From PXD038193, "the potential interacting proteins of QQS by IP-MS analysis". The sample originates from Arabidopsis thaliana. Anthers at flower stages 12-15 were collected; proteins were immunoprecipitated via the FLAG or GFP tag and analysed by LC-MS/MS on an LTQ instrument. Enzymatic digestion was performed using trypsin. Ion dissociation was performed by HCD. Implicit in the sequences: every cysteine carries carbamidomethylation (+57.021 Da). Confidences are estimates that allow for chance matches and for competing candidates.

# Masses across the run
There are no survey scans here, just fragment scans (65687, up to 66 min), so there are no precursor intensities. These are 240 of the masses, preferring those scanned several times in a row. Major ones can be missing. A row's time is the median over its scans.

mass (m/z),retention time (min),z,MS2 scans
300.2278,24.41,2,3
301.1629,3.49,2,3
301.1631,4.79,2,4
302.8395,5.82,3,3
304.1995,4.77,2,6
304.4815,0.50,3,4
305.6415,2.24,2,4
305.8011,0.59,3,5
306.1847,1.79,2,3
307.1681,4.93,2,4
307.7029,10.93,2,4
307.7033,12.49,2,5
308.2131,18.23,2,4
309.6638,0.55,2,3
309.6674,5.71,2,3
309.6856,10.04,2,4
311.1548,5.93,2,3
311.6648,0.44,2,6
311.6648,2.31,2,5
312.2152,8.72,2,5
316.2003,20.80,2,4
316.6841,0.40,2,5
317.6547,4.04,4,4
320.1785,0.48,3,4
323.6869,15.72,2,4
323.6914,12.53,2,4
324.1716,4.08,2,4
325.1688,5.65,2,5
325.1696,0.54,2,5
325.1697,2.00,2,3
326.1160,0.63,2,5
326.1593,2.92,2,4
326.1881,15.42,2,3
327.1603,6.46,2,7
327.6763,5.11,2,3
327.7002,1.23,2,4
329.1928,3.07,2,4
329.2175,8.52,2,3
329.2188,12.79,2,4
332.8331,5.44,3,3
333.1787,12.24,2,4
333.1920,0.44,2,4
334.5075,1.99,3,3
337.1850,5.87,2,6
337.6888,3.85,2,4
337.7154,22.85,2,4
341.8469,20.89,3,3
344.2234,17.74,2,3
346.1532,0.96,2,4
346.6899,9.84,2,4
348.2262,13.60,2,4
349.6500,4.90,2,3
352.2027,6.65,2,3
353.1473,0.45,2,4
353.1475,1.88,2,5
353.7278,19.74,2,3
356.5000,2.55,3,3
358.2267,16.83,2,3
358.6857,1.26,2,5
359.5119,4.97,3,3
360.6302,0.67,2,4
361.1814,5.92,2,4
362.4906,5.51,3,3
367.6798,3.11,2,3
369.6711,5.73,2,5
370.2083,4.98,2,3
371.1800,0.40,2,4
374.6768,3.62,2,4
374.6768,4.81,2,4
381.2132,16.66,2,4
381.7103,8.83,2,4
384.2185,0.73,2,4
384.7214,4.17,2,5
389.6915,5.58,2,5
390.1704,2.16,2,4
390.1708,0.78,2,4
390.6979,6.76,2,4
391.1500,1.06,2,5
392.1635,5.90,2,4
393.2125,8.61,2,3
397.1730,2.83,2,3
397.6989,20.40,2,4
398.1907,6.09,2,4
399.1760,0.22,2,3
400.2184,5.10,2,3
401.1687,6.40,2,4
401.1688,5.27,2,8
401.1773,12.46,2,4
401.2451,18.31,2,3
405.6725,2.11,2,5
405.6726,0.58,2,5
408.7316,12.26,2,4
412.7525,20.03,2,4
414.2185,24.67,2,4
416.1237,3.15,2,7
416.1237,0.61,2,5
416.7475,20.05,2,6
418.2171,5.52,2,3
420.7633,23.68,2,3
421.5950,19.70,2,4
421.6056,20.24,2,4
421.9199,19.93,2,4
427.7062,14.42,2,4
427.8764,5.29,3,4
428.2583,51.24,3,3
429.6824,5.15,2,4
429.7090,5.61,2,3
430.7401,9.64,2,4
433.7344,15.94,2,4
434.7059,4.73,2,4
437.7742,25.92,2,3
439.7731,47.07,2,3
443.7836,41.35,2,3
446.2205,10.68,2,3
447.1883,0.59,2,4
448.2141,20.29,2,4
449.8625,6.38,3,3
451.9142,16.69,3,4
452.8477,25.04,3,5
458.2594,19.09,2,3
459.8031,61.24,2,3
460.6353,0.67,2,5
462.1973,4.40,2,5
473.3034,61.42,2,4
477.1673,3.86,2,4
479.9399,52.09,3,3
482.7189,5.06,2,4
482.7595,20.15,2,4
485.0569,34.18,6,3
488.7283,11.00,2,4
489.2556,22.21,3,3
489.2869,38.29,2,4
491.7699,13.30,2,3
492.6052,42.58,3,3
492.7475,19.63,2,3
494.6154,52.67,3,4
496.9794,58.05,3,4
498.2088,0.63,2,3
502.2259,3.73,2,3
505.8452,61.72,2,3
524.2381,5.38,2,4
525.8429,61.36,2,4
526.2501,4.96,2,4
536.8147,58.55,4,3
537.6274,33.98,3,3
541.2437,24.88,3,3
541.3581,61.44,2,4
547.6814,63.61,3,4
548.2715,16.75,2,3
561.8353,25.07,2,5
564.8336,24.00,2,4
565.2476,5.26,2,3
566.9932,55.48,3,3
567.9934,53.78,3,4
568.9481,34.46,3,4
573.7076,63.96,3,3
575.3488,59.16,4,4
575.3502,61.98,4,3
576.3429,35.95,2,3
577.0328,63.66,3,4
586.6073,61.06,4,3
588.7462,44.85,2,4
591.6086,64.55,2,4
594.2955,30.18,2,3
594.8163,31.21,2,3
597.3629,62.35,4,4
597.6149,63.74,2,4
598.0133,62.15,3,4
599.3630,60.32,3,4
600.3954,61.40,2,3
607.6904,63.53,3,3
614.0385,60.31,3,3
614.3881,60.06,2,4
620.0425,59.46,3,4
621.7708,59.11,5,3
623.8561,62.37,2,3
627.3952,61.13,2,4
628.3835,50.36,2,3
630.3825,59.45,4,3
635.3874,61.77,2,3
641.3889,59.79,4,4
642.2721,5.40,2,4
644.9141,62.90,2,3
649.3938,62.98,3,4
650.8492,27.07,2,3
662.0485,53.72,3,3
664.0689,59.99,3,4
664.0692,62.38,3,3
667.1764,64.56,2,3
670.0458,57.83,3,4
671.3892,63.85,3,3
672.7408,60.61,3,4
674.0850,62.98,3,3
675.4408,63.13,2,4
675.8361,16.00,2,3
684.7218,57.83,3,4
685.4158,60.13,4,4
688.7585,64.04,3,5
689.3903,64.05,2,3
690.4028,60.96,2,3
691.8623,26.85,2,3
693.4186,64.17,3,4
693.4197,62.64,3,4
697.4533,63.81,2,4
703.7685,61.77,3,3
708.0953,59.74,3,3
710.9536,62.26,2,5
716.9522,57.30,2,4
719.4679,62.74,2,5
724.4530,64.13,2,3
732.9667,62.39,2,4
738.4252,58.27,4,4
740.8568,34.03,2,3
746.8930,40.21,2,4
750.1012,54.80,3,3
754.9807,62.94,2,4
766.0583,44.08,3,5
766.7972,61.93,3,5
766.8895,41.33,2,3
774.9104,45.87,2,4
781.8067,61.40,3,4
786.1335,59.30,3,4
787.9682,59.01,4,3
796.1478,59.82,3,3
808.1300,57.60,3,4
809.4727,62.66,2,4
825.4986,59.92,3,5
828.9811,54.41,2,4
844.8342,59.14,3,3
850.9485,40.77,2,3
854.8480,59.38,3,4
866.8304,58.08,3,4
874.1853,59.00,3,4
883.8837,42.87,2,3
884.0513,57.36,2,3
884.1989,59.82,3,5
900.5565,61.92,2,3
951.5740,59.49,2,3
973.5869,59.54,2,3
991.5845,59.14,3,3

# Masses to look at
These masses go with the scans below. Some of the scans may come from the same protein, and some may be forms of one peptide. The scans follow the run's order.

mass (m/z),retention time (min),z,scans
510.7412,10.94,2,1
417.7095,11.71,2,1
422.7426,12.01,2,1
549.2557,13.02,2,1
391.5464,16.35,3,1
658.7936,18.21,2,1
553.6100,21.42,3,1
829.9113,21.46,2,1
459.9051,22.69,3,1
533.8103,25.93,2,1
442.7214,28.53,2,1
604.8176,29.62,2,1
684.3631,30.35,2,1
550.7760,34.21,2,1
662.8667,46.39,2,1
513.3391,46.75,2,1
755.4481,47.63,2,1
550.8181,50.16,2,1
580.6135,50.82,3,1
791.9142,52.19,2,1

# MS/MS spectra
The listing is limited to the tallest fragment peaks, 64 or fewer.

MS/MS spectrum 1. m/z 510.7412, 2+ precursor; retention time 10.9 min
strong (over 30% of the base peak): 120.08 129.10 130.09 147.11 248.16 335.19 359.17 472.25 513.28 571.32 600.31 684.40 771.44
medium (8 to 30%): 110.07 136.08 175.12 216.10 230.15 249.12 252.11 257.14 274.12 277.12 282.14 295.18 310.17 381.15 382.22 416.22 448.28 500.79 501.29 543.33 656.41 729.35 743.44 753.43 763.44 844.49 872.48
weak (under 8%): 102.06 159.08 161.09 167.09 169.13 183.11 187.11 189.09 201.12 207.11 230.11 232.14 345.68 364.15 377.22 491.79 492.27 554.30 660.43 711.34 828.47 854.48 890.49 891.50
Putative peptide: GSFESPPSGR
P(correct): 99%
From: Chaperone protein ClpD, chloroplastic (CLPD, P42762)
Explained peaks: 120.08 (imm. F) | 600.31 (y6) | 513.28 (y5) | 729.35 (y7) | 175.12 (y1) | 274.12 (b3-H2O) | 416.22 (y4) | 257.14 (y5(2+)) | 232.14 (y2) | 711.34 (y7-H2O) | 102.06 (imm. E)
Further peaks fit a co-eluting peptide: RSDIVISTK [z=2] - 147.11 (y1) | 248.16 (y2) | 335.19 (y3) | 359.17 (b3) | 448.28 (y4) | 472.25 (b4) | 571.32 (b5) | 660.43 (y6) | 684.40 (b6) | 771.44 (b7) | 872.48 (b8)

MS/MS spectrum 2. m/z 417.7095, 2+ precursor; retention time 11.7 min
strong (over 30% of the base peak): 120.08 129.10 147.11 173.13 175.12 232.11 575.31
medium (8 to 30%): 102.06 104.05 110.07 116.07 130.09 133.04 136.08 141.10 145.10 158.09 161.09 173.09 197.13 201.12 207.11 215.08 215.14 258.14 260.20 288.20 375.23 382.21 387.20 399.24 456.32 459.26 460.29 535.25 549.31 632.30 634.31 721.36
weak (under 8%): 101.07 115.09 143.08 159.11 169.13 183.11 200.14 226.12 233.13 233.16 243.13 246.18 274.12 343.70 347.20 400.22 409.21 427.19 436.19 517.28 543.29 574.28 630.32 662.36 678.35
Putative peptide: CVDLTAR
P(correct): 98%
From: Chaperone protein ClpD, chloroplastic (CLPD, P42762)
Explained peaks: 175.12 (y1) | 575.31 (y5) | 232.11 (a2) | 158.09 (y1-NH3) | 133.04 (a1) | 460.29 (y4) | 347.20 (y3)

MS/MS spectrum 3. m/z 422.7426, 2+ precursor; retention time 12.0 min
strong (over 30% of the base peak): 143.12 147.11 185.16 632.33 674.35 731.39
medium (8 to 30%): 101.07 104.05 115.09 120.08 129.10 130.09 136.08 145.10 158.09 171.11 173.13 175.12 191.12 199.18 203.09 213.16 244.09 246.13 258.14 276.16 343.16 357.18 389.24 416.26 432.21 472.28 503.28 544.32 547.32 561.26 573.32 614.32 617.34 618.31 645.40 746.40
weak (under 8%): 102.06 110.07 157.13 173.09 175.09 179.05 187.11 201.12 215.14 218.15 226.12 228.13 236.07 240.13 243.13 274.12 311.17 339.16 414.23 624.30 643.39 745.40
Putative peptide: LVENLEK
P(correct): 98%
From: Probable aldo-keto reductase 4 (At1g60710, Q93ZN2)
Explained peaks: 185.16 (a2) | 632.33 (y5) | 731.39 (y6) | 147.11 (y1) | 129.10 (y1-H2O) | 213.16 (b2) | 276.16 (y2) | 130.09 (y1-NH3) | 258.14 (y2-H2O) | 614.32 (y5-H2O) | 357.18 (ENL internal) | 503.28 (y4) | 389.24 (y3) | 343.16 (VEN internal) | 339.16 (ENL-H2O internal) | 102.06 (imm. E) | 414.23 (precursor-NH3(2+))

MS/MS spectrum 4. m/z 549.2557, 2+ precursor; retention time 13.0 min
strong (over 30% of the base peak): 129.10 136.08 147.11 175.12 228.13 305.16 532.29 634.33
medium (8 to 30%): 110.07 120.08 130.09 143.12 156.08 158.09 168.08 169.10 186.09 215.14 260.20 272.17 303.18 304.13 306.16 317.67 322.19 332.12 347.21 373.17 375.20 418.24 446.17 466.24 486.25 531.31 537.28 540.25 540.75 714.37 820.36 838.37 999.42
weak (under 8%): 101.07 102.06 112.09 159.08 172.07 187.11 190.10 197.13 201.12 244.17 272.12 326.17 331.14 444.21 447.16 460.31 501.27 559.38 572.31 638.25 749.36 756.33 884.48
Putative peptide: QGYDPAYGAR
P(correct): 99%
From: Chaperone protein ClpD, chloroplastic (CLPD, P42762)
Explained peaks: 175.12 (y1) | 634.33 (y6) | 136.08 (imm. Y) | 446.17 (b4-H2O) | 158.09 (a2) | 317.67 (y6(2+)) | 540.75 (precursor-H2O(2+) iso1) | 540.25 (precursor-H2O(2+)) | 466.24 (y4) | 303.18 (y3) | 168.08 (b2-H2O) | 186.09 (b2) | 332.12 (b3-NH3) | 537.28 (y5) | 101.07 (a1) | 749.36 (y7) | 331.14 (b3-H2O) | 112.09 (imm. R-NH3)

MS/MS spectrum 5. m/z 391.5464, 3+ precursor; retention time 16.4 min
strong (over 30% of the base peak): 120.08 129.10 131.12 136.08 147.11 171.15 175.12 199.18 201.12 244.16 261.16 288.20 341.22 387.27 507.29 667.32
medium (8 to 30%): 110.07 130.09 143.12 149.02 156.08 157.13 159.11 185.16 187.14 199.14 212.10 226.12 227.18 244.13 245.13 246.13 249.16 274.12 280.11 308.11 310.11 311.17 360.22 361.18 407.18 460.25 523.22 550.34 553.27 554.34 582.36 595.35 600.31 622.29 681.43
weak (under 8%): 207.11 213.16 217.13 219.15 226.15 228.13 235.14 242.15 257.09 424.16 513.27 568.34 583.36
Putative peptide: VNHGDVYVIR picked at isotope +1
P(correct): 80%
Runners-up: none of these, probability 20%
From: ENHANCED DISEASE RESISTANCE protein (DUF1336) (At5g35180, F4JYC1), if the peptide is right
Explained peaks: 136.08 (imm. Y) | 387.27 (y3) | 175.12 (y1) | 288.20 (y2) | 110.07 (imm. H) | 523.22 (b5) | 550.34 (y4) | 622.29 (b6) | 310.11 (HGD internal) | 424.16 (NHGD internal)

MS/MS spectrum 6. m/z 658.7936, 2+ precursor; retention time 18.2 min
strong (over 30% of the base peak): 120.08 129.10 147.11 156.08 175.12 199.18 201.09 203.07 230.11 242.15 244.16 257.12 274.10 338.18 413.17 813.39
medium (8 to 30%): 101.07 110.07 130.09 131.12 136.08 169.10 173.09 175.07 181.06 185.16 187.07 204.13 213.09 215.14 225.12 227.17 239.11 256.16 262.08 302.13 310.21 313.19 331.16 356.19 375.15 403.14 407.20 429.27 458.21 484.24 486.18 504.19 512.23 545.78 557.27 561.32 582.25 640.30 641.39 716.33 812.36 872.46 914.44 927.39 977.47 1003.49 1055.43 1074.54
Putative peptide: SDAETPSCLVTH
P(correct): 99%
From: ENHANCED DISEASE RESISTANCE protein (DUF1336) (At5g35180, F4JYC1)
Explained peaks: 813.39 (y7) | 203.07 (b2) | 274.10 (b3) | 338.18 (y3-H2O) | 156.08 (y1) | 257.12 (y2) | 110.07 (imm. H) | 914.44 (y8) | 407.20 (y7(2+)) | 302.13 (AET internal) | 557.27 (PSCLV internal) | 403.14 (b4) | 356.19 (y3) | 175.07 (a2) | 486.18 (b5-H2O) | 375.15 (a4) | 239.11 (y2-H2O) | 504.19 (b5)

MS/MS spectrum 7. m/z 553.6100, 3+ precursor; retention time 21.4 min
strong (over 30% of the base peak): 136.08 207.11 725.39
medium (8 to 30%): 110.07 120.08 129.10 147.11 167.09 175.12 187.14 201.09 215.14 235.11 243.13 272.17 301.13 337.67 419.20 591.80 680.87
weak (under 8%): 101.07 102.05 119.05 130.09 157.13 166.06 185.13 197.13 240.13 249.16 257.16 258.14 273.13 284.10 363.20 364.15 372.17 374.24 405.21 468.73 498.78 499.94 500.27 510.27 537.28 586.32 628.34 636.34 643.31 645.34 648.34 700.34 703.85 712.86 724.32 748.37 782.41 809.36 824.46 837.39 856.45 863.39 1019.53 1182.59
Putative peptide: YAEIYYNRPDVQK
P(correct): 99%
From: Serine carboxypeptidase-like 25 (SCPL25, Q8L9Y0)
Explained peaks: 136.08 (imm. Y) | 725.39 (y6-NH3) | 207.11 (a2) | 235.11 (b2) | 215.14 (EI-CO internal) | 129.10 (y1-H2O) | 147.11 (y1) | 243.13 (EI internal) | 591.80 (y9(2+)) | 201.09 (AE internal) | 363.20 (y6-NH3(2+)) | 712.86 (y11(2+)) | 648.34 (y10(2+)) | 1019.53 (y8) | 748.37 (y12(2+)) | 1182.59 (y9) | 364.15 (b3) | 130.09 (y1-NH3) | 374.24 (y3) | 258.14 (y2-NH3) | 510.27 (y8(2+)) | 703.85 (y11-H2O(2+)) | 102.05 (imm. E) | 257.16 (y2-H2O) | 856.45 (y7) | 101.07 (imm. Q) | 586.32 (y5)

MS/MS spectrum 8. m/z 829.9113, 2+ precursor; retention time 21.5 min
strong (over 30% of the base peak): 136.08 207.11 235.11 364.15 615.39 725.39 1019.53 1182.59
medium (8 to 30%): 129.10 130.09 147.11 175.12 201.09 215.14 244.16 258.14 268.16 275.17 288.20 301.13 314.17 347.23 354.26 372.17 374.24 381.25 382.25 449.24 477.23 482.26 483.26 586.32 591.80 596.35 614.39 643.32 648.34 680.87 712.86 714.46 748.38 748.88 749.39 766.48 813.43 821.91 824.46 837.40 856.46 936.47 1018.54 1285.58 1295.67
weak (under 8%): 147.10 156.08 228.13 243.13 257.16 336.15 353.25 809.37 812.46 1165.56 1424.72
The same neutral mass as scan 7, in a different charge state and at about the same time. Recurring here: that scan's y5, y7, y8, y9, y9(2+), y10(2+), y11(2+) and y12(2+).
Putative peptide: YAEIYYNRPDVQK
P(correct): 99%
From: Serine carboxypeptidase-like 25 (SCPL25, Q8L9Y0)
Explained peaks: 364.15 (b3) | 235.11 (b2) | 725.39 (y6-NH3) | 1182.59 (y9) | 207.11 (a2) | 136.08 (imm. Y) | 1019.53 (y8) | 147.11 (y1) | 129.10 (y1-H2O) | 856.46 (y7) | 477.23 (b4) | 258.14 (y2-NH3) | 1285.58 (b10) | 374.24 (y3) | 130.09 (y1-NH3) | 648.34 (y10(2+)) | 449.24 (a4) | 1295.67 (y10) | 712.86 (y11(2+)) | 215.14 (EI-CO internal) | 586.32 (y5) | 748.88 (y12(2+) iso1) | 275.17 (y2) | 314.17 (AEI internal) | 201.09 (AE internal) | 591.80 (y9(2+)) | 748.38 (y12(2+)) | 257.16 (y2-H2O) | 243.13 (EI internal) | 1165.56 (y9-NH3) | 228.13 (VQ internal) | 336.15 (a3) | 1424.72 (y11)

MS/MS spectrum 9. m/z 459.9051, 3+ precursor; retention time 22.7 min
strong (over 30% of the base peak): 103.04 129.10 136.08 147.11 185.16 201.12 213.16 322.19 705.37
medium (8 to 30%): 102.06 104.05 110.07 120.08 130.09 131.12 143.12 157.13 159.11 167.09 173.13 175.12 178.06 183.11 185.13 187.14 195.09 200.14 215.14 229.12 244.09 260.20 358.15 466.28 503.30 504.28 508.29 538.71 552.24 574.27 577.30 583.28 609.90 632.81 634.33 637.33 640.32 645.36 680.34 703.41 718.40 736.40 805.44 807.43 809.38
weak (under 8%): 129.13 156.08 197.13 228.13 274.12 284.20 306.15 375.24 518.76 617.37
Compared with scan 3, this peptide measures about 533.22 Da heavier. Shared peaks include that scan's b2. Moved by the same mass: that scan's y1 to 680.34 (y5 here), y2 to 809.38 (y6 here).
Putative peptide: LVENLEKDDFR
P(correct): 99%
From: Probable aldo-keto reductase 4 (At1g60710, Q93ZN2)
Explained peaks: 185.16 (a2) | 322.19 (y2) | 213.16 (b2) | 175.12 (y1) | 120.08 (imm. F) | 583.28 (y9(2+)) | 809.38 (y6) | 102.06 (imm. E) | 680.34 (y5) | 574.27 (y9-H2O(2+)) | 632.81 (y10(2+)) | 552.24 (y4) | 518.76 (y8(2+))

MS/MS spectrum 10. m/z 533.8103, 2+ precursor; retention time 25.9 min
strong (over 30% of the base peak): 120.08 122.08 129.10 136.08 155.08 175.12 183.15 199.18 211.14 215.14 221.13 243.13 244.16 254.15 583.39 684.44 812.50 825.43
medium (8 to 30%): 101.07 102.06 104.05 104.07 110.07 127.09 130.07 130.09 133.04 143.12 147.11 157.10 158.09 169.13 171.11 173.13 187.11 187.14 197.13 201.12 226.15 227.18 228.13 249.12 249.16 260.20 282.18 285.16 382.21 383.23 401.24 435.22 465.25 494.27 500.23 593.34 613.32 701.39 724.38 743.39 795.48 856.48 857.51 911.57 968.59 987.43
Putative peptide: PIIEEQIPK
P(correct): 70%
Runners-up: none of these, probability 30%
From: Synaptotagmin-1 (SYT1, Q9SKR2), if the peptide is right
Explained peaks: 183.15 (a2) | 244.16 (y2) | 211.14 (b2) | 129.10 (y1-H2O) | 147.11 (y1) | 856.48 (y7) | 226.15 (y2-H2O) | 101.07 (imm. Q) | 130.09 (y1-NH3) | 102.06 (imm. E) | 743.39 (y6)

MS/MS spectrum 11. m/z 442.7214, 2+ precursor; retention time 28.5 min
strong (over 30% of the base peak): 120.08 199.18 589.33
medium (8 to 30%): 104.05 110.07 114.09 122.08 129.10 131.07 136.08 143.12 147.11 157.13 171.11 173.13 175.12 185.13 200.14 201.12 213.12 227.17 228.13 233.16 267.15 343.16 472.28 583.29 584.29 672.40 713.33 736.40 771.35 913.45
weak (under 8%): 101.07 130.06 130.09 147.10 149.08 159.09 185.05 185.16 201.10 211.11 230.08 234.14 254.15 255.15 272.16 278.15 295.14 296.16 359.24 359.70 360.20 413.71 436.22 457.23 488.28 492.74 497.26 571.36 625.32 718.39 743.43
Putative peptide: IGMFGTMK
P(correct): 90%
From: ATP synthase subunit b, chloroplastic (atpF, P56759)
Explained peaks: 120.08 (imm. F) | 771.35 (y7) | 129.10 (y1-H2O) | 143.12 (a2) | 147.11 (y1) | 171.11 (b2) | 104.05 (imm. M) | 583.29 (y5) | 130.09 (y1-NH3) | 278.15 (y2) | 436.22 (y4)

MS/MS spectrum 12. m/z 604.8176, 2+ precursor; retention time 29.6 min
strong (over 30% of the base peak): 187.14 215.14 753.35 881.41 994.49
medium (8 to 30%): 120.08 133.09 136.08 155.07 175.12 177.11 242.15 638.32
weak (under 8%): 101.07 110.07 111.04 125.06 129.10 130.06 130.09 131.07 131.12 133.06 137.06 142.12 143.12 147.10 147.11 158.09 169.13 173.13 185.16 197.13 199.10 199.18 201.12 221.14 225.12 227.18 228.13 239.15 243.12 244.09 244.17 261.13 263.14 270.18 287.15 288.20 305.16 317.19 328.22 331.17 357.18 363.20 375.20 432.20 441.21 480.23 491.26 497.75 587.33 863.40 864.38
Putative peptide: TIIQDFQSTR
P(correct): 99%
From: Subtilisin-like protease SBT3.13 (SBT3.13, Q8GUK4)
Explained peaks: 187.14 (a2) | 215.14 (b2) | 994.49 (y8) | 881.41 (y7) | 753.35 (y6) | 638.32 (y5) | 242.15 (IQ internal) | 175.12 (y1) | 120.08 (imm. F) | 101.07 (imm. Q) | 363.20 (y3) | 864.38 (y7-NH3) | 491.26 (y4) | 432.20 (y7-H2O(2+)) | 199.18 (II-CO internal) | 328.22 (b3) | 357.18 (IQD internal) | 497.75 (y8(2+)) | 244.09 (QD internal) | 863.40 (y7-H2O) | 158.09 (y1-NH3) | 441.21 (y7(2+)) | 197.13 (b2-H2O) | 227.18 (II internal)

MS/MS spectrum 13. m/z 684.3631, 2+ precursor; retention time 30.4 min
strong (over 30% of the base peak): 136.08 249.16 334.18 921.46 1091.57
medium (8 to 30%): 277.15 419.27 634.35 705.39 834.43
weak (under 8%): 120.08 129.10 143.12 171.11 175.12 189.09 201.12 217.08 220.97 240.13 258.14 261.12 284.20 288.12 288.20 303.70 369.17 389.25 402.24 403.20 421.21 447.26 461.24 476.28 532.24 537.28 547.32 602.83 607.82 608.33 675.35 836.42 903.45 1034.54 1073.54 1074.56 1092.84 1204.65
Putative peptide: YIGLSEASASTIR
P(correct): 99%
From: Probable aldo-keto reductase 4 (At1g60710, Q93ZN2) (or a close relative)
Explained peaks: 249.16 (a2) | 1091.57 (y11) | 136.08 (imm. Y) | 921.46 (y9) | 334.18 (b3) | 277.15 (b2) | 705.39 (y7) | 834.43 (y8) | 634.35 (y6) | 419.27 (a4) | 1034.54 (y10) | 175.12 (y1) | 547.32 (y5) | 143.12 (IG-CO internal) | 476.28 (y4) | 171.11 (IG internal) | 258.14 (GLS internal) | 217.08 (SE internal) | 903.45 (y9-H2O) | 240.13 (GLS-H2O internal) | 284.20 (IGL internal) | 288.20 (y2) | 389.25 (y3) | 675.35 (precursor-H2O(2+)) | 288.12 (SEA internal) | 537.28 (y11-H2O(2+)) | 447.26 (b4) | 461.24 (y9(2+)) | 201.12 (LS internal) | 189.09 (ST internal) | 602.83 (y12(2+)) | 1204.65 (y12)

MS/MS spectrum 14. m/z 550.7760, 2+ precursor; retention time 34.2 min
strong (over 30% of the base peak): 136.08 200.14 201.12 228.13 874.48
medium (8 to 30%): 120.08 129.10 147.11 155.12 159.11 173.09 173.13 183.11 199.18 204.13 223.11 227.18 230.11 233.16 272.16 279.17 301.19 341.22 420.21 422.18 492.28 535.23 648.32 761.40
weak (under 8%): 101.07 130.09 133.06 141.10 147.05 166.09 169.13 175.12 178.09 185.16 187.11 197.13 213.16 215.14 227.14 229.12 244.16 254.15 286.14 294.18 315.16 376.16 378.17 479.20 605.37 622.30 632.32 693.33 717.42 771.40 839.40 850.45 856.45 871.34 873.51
Putative peptide: YSNMIPTFK
P(correct): 99%
From: Probable aldo-keto reductase 4 (At1g60710, Q93ZN2)
Explained peaks: 136.08 (imm. Y) | 120.08 (imm. F) | 492.28 (y4) | 223.11 (a2) | 129.10 (y1-H2O) | 147.11 (y1) | 605.37 (y5) | 294.18 (y2) | 130.09 (y1-NH3) | 850.45 (y7)
Further peaks fit a co-eluting peptide: NILLLDSEGK [z=2] - 204.13 (y2) | 228.13 (b2) | 341.22 (b3) | 420.21 (y4) | 535.23 (y5) | 648.32 (y6) | 761.40 (y7) | 874.48 (y8)

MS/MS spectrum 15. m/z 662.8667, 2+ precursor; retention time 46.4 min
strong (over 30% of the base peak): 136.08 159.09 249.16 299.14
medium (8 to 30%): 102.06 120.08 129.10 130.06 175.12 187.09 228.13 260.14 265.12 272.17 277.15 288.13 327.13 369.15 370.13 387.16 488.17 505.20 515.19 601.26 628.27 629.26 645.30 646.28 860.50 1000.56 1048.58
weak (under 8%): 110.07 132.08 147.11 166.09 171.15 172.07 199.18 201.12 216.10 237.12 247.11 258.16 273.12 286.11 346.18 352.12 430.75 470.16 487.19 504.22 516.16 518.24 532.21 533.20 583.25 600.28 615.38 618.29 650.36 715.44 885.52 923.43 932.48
Putative peptide: YYLNGVVAAIGGK
P(correct): 70%
Runners-up: YLSTPLFQSIR, probability 5%; none of these, probability 25%
The evidence is split between these peptides.
From: Subtilisin-like protease SBT3.13 (SBT3.13, Q8GUK4), if the peptide is right
Explained peaks (best match): 136.08 (imm. Y) | 299.14 (a2) | 327.13 (b2) | 129.10 (y1-H2O) | 228.13 (IGG internal) | 885.52 (y10) | 147.11 (y1) | 615.38 (y7)

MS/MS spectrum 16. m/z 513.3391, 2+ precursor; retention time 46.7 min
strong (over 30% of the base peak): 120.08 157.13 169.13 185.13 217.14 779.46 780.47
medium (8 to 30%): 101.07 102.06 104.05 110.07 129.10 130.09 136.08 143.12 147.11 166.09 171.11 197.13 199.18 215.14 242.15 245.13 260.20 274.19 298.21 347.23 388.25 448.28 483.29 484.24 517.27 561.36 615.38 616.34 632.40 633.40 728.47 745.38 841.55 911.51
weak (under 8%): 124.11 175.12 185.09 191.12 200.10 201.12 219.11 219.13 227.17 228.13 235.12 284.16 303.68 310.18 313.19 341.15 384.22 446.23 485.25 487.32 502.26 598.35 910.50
Putative peptide: ALLLQVAGLK
P(correct): 99%
From: ENHANCED DISEASE RESISTANCE protein (DUF1336) (At5g35180, F4JYC1)
Explained peaks: 157.13 (a2) | 185.13 (b2) | 147.11 (y1) | 728.47 (y7) | 129.10 (y1-H2O) | 615.38 (y6) | 841.55 (y8) | 130.09 (y1-NH3) | 298.21 (b3) | 101.07 (imm. Q) | 242.15 (AGL internal) | 388.25 (y4) | 260.20 (y2) | 598.35 (y6-NH3) | 487.32 (y5) | 228.13 (VAG internal)

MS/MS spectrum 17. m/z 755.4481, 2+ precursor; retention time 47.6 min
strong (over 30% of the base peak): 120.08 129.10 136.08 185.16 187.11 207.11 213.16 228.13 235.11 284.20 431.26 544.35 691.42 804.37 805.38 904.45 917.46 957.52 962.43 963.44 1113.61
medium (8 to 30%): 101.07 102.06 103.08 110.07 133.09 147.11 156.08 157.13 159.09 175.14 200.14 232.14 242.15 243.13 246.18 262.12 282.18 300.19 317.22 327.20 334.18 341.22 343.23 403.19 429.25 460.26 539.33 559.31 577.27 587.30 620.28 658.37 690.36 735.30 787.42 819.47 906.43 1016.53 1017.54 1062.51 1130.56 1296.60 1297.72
Putative peptide: LVALGVGLEVSEPVK
P(correct): 99%
From: Chaperone protein ClpD, chloroplastic (CLPD, P42762)
Explained peaks: 185.16 (a2) | 213.16 (b2) | 284.20 (b3) | 957.52 (y9) | 1113.61 (y11) | 129.10 (y1-H2O) | 343.23 (y3) | 147.11 (y1) | 246.18 (y2) | 102.06 (imm. E) | 341.22 (VALG internal) | 787.42 (y7) | 242.15 (ALG internal) | 327.20 (LGVG internal) | 658.37 (y6)

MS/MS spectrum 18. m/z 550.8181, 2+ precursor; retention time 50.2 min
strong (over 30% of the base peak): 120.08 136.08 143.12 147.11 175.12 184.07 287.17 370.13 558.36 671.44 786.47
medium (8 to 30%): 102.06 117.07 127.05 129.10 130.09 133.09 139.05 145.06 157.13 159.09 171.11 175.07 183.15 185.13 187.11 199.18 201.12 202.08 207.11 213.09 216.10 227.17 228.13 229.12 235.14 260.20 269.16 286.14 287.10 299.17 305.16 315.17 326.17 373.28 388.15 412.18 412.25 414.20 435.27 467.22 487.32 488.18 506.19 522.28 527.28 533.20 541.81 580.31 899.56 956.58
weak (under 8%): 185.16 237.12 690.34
Putative peptide: GSGLDIANLLK
P(correct): 99%
From: Chaperone protein ClpD, chloroplastic (CLPD, P42762)
Explained peaks: 786.47 (y7) | 184.07 (b3-H2O) | 558.36 (y5) | 287.17 (a4) | 147.11 (y1) | 671.44 (y6) | 129.10 (y1-H2O) | 260.20 (y2) | 145.06 (b2) | 130.09 (y1-NH3) | 299.17 (IAN internal) | 202.08 (b3) | 117.07 (a2) | 487.32 (y4) | 286.14 (GLD internal) | 956.58 (y9) | 127.05 (b2-H2O) | 541.81 (precursor-H2O(2+)) | 414.20 (DIAN internal) | 412.18 (b5-H2O) | 373.28 (y3) | 412.25 (IANL internal) | 315.17 (b4) | 899.56 (y8)

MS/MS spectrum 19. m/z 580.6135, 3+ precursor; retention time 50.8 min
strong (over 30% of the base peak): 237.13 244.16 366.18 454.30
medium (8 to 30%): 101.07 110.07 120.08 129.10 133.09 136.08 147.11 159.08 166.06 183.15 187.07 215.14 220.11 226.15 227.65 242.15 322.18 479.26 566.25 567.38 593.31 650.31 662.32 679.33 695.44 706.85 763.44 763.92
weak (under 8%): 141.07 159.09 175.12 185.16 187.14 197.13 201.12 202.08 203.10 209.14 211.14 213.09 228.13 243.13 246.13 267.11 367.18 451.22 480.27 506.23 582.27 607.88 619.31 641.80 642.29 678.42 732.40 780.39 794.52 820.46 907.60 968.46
Putative peptide: GELQCIASTTLDEFR
P(correct): 90%
From: Chaperone protein ClpD, chloroplastic (CLPD, P42762)
Explained peaks: 120.08 (imm. F) | 101.07 (imm. Q) | 566.25 (y4) | 187.07 (b2) | 679.33 (y5) | 159.08 (a2) | 322.18 (y2) | 662.32 (y5-NH3) | 780.39 (y6) | 175.12 (y1) | 968.46 (y8)
Further peaks fit a co-eluting peptide: VHELNSNPDVHGILVQLPLPK [z=4] - 147.11 (y1) | 237.13 (b2) | 244.16 (y2) | 366.18 (b3) | 454.30 (y4) | 479.26 (b4) | 567.38 (y5) | 695.44 (y6)

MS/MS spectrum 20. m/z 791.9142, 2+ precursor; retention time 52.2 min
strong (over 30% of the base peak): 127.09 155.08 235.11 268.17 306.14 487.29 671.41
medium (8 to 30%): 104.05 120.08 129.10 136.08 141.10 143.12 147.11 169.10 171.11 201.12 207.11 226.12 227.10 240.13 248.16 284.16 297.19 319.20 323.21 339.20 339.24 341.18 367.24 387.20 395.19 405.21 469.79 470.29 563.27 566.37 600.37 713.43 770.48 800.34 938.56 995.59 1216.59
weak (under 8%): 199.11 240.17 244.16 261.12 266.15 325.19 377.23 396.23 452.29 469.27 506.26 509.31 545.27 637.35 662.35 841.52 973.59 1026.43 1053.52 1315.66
Putative peptide: PGLVYDMGIVDYIK
P(correct): 85%
Runners-up: none of these, probability 15%
From: Subtilisin-like protease SBT3.13 (SBT3.13, Q8GUK4)
Explained peaks: 127.09 (a2) | 268.17 (b3) | 155.08 (b2) | 147.11 (y1) | 1216.59 (y10) | 339.24 (a4) | 136.08 (imm. Y) | 104.05 (imm. M) | 129.10 (y1-H2O) | 367.24 (b4) | 240.17 (a3) | 1053.52 (y9) | 637.35 (y5) | 1315.66 (y11)

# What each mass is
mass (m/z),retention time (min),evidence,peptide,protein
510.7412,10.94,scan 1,GSFESPPSGR,CLPD
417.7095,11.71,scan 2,CVDLTAR,CLPD
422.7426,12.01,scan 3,LVENLEK,At1g60710
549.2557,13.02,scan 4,QGYDPAYGAR,CLPD
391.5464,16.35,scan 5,VNHGDVYVIR picked at isotope +1 (uncertain),"ENHANCED DISEASE RESISTANCE protein (DUF1336) (F4JYC1), if the peptide is right"
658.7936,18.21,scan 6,SDAETPSCLVTH,ENHANCED DISEASE RESISTANCE protein (DUF1336) (F4JYC1)
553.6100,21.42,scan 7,YAEIYYNRPDVQK,SCPL25
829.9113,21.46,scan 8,YAEIYYNRPDVQK,SCPL25
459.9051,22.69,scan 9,LVENLEKDDFR,At1g60710
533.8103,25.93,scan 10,PIIEEQIPK (uncertain),"SYT1, if the peptide is right"
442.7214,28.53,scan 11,IGMFGTMK,atpF
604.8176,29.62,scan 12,TIIQDFQSTR,SBT3.13
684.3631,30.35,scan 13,YIGLSEASASTIR,At1g60710 (or a close relative)
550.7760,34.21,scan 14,YSNMIPTFK,At1g60710
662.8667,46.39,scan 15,YYLNGVVAAIGGK (uncertain),"SBT3.13, if the peptide is right"
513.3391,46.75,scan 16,ALLLQVAGLK,ENHANCED DISEASE RESISTANCE protein (DUF1336) (F4JYC1)
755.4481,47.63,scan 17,LVALGVGLEVSEPVK,CLPD
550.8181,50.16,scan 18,GSGLDIANLLK,CLPD
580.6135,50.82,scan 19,GELQCIASTTLDEFR,CLPD
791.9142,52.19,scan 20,PGLVYDMGIVDYIK,SBT3.13

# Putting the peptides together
- Scans 1, 2, 4, 17, 18 and 19: 6 peptides of Chaperone protein ClpD, chloroplastic (CLPD, P42762). These scans cover residues 247-256, 275-281, 404-414, 420-434, 857-871 and 877-886 of its 945 residues.
- Scans 3, 9, 13 and 14: 4 peptides of Probable aldo-keto reductase 4 (At1g60710, Q93ZN2). These scans cover residues 156-168, 222-232 and 324-332 of its 345 residues. 1 of the peptides could also come from a close relative.
- Scans 6 and 16: 2 peptides of ENHANCED DISEASE RESISTANCE protein (DUF1336) (At5g35180, F4JYC1). These scans cover residues 424-435 and 462-471 of its 811 residues. Scan 5 may belong here too.
- Scans 12 and 20: 2 peptides of Subtilisin-like protease SBT3.13 (SBT3.13, Q8GUK4). These scans cover residues 225-234 and 620-633 of its 766 residues. Scan 15 may belong here too.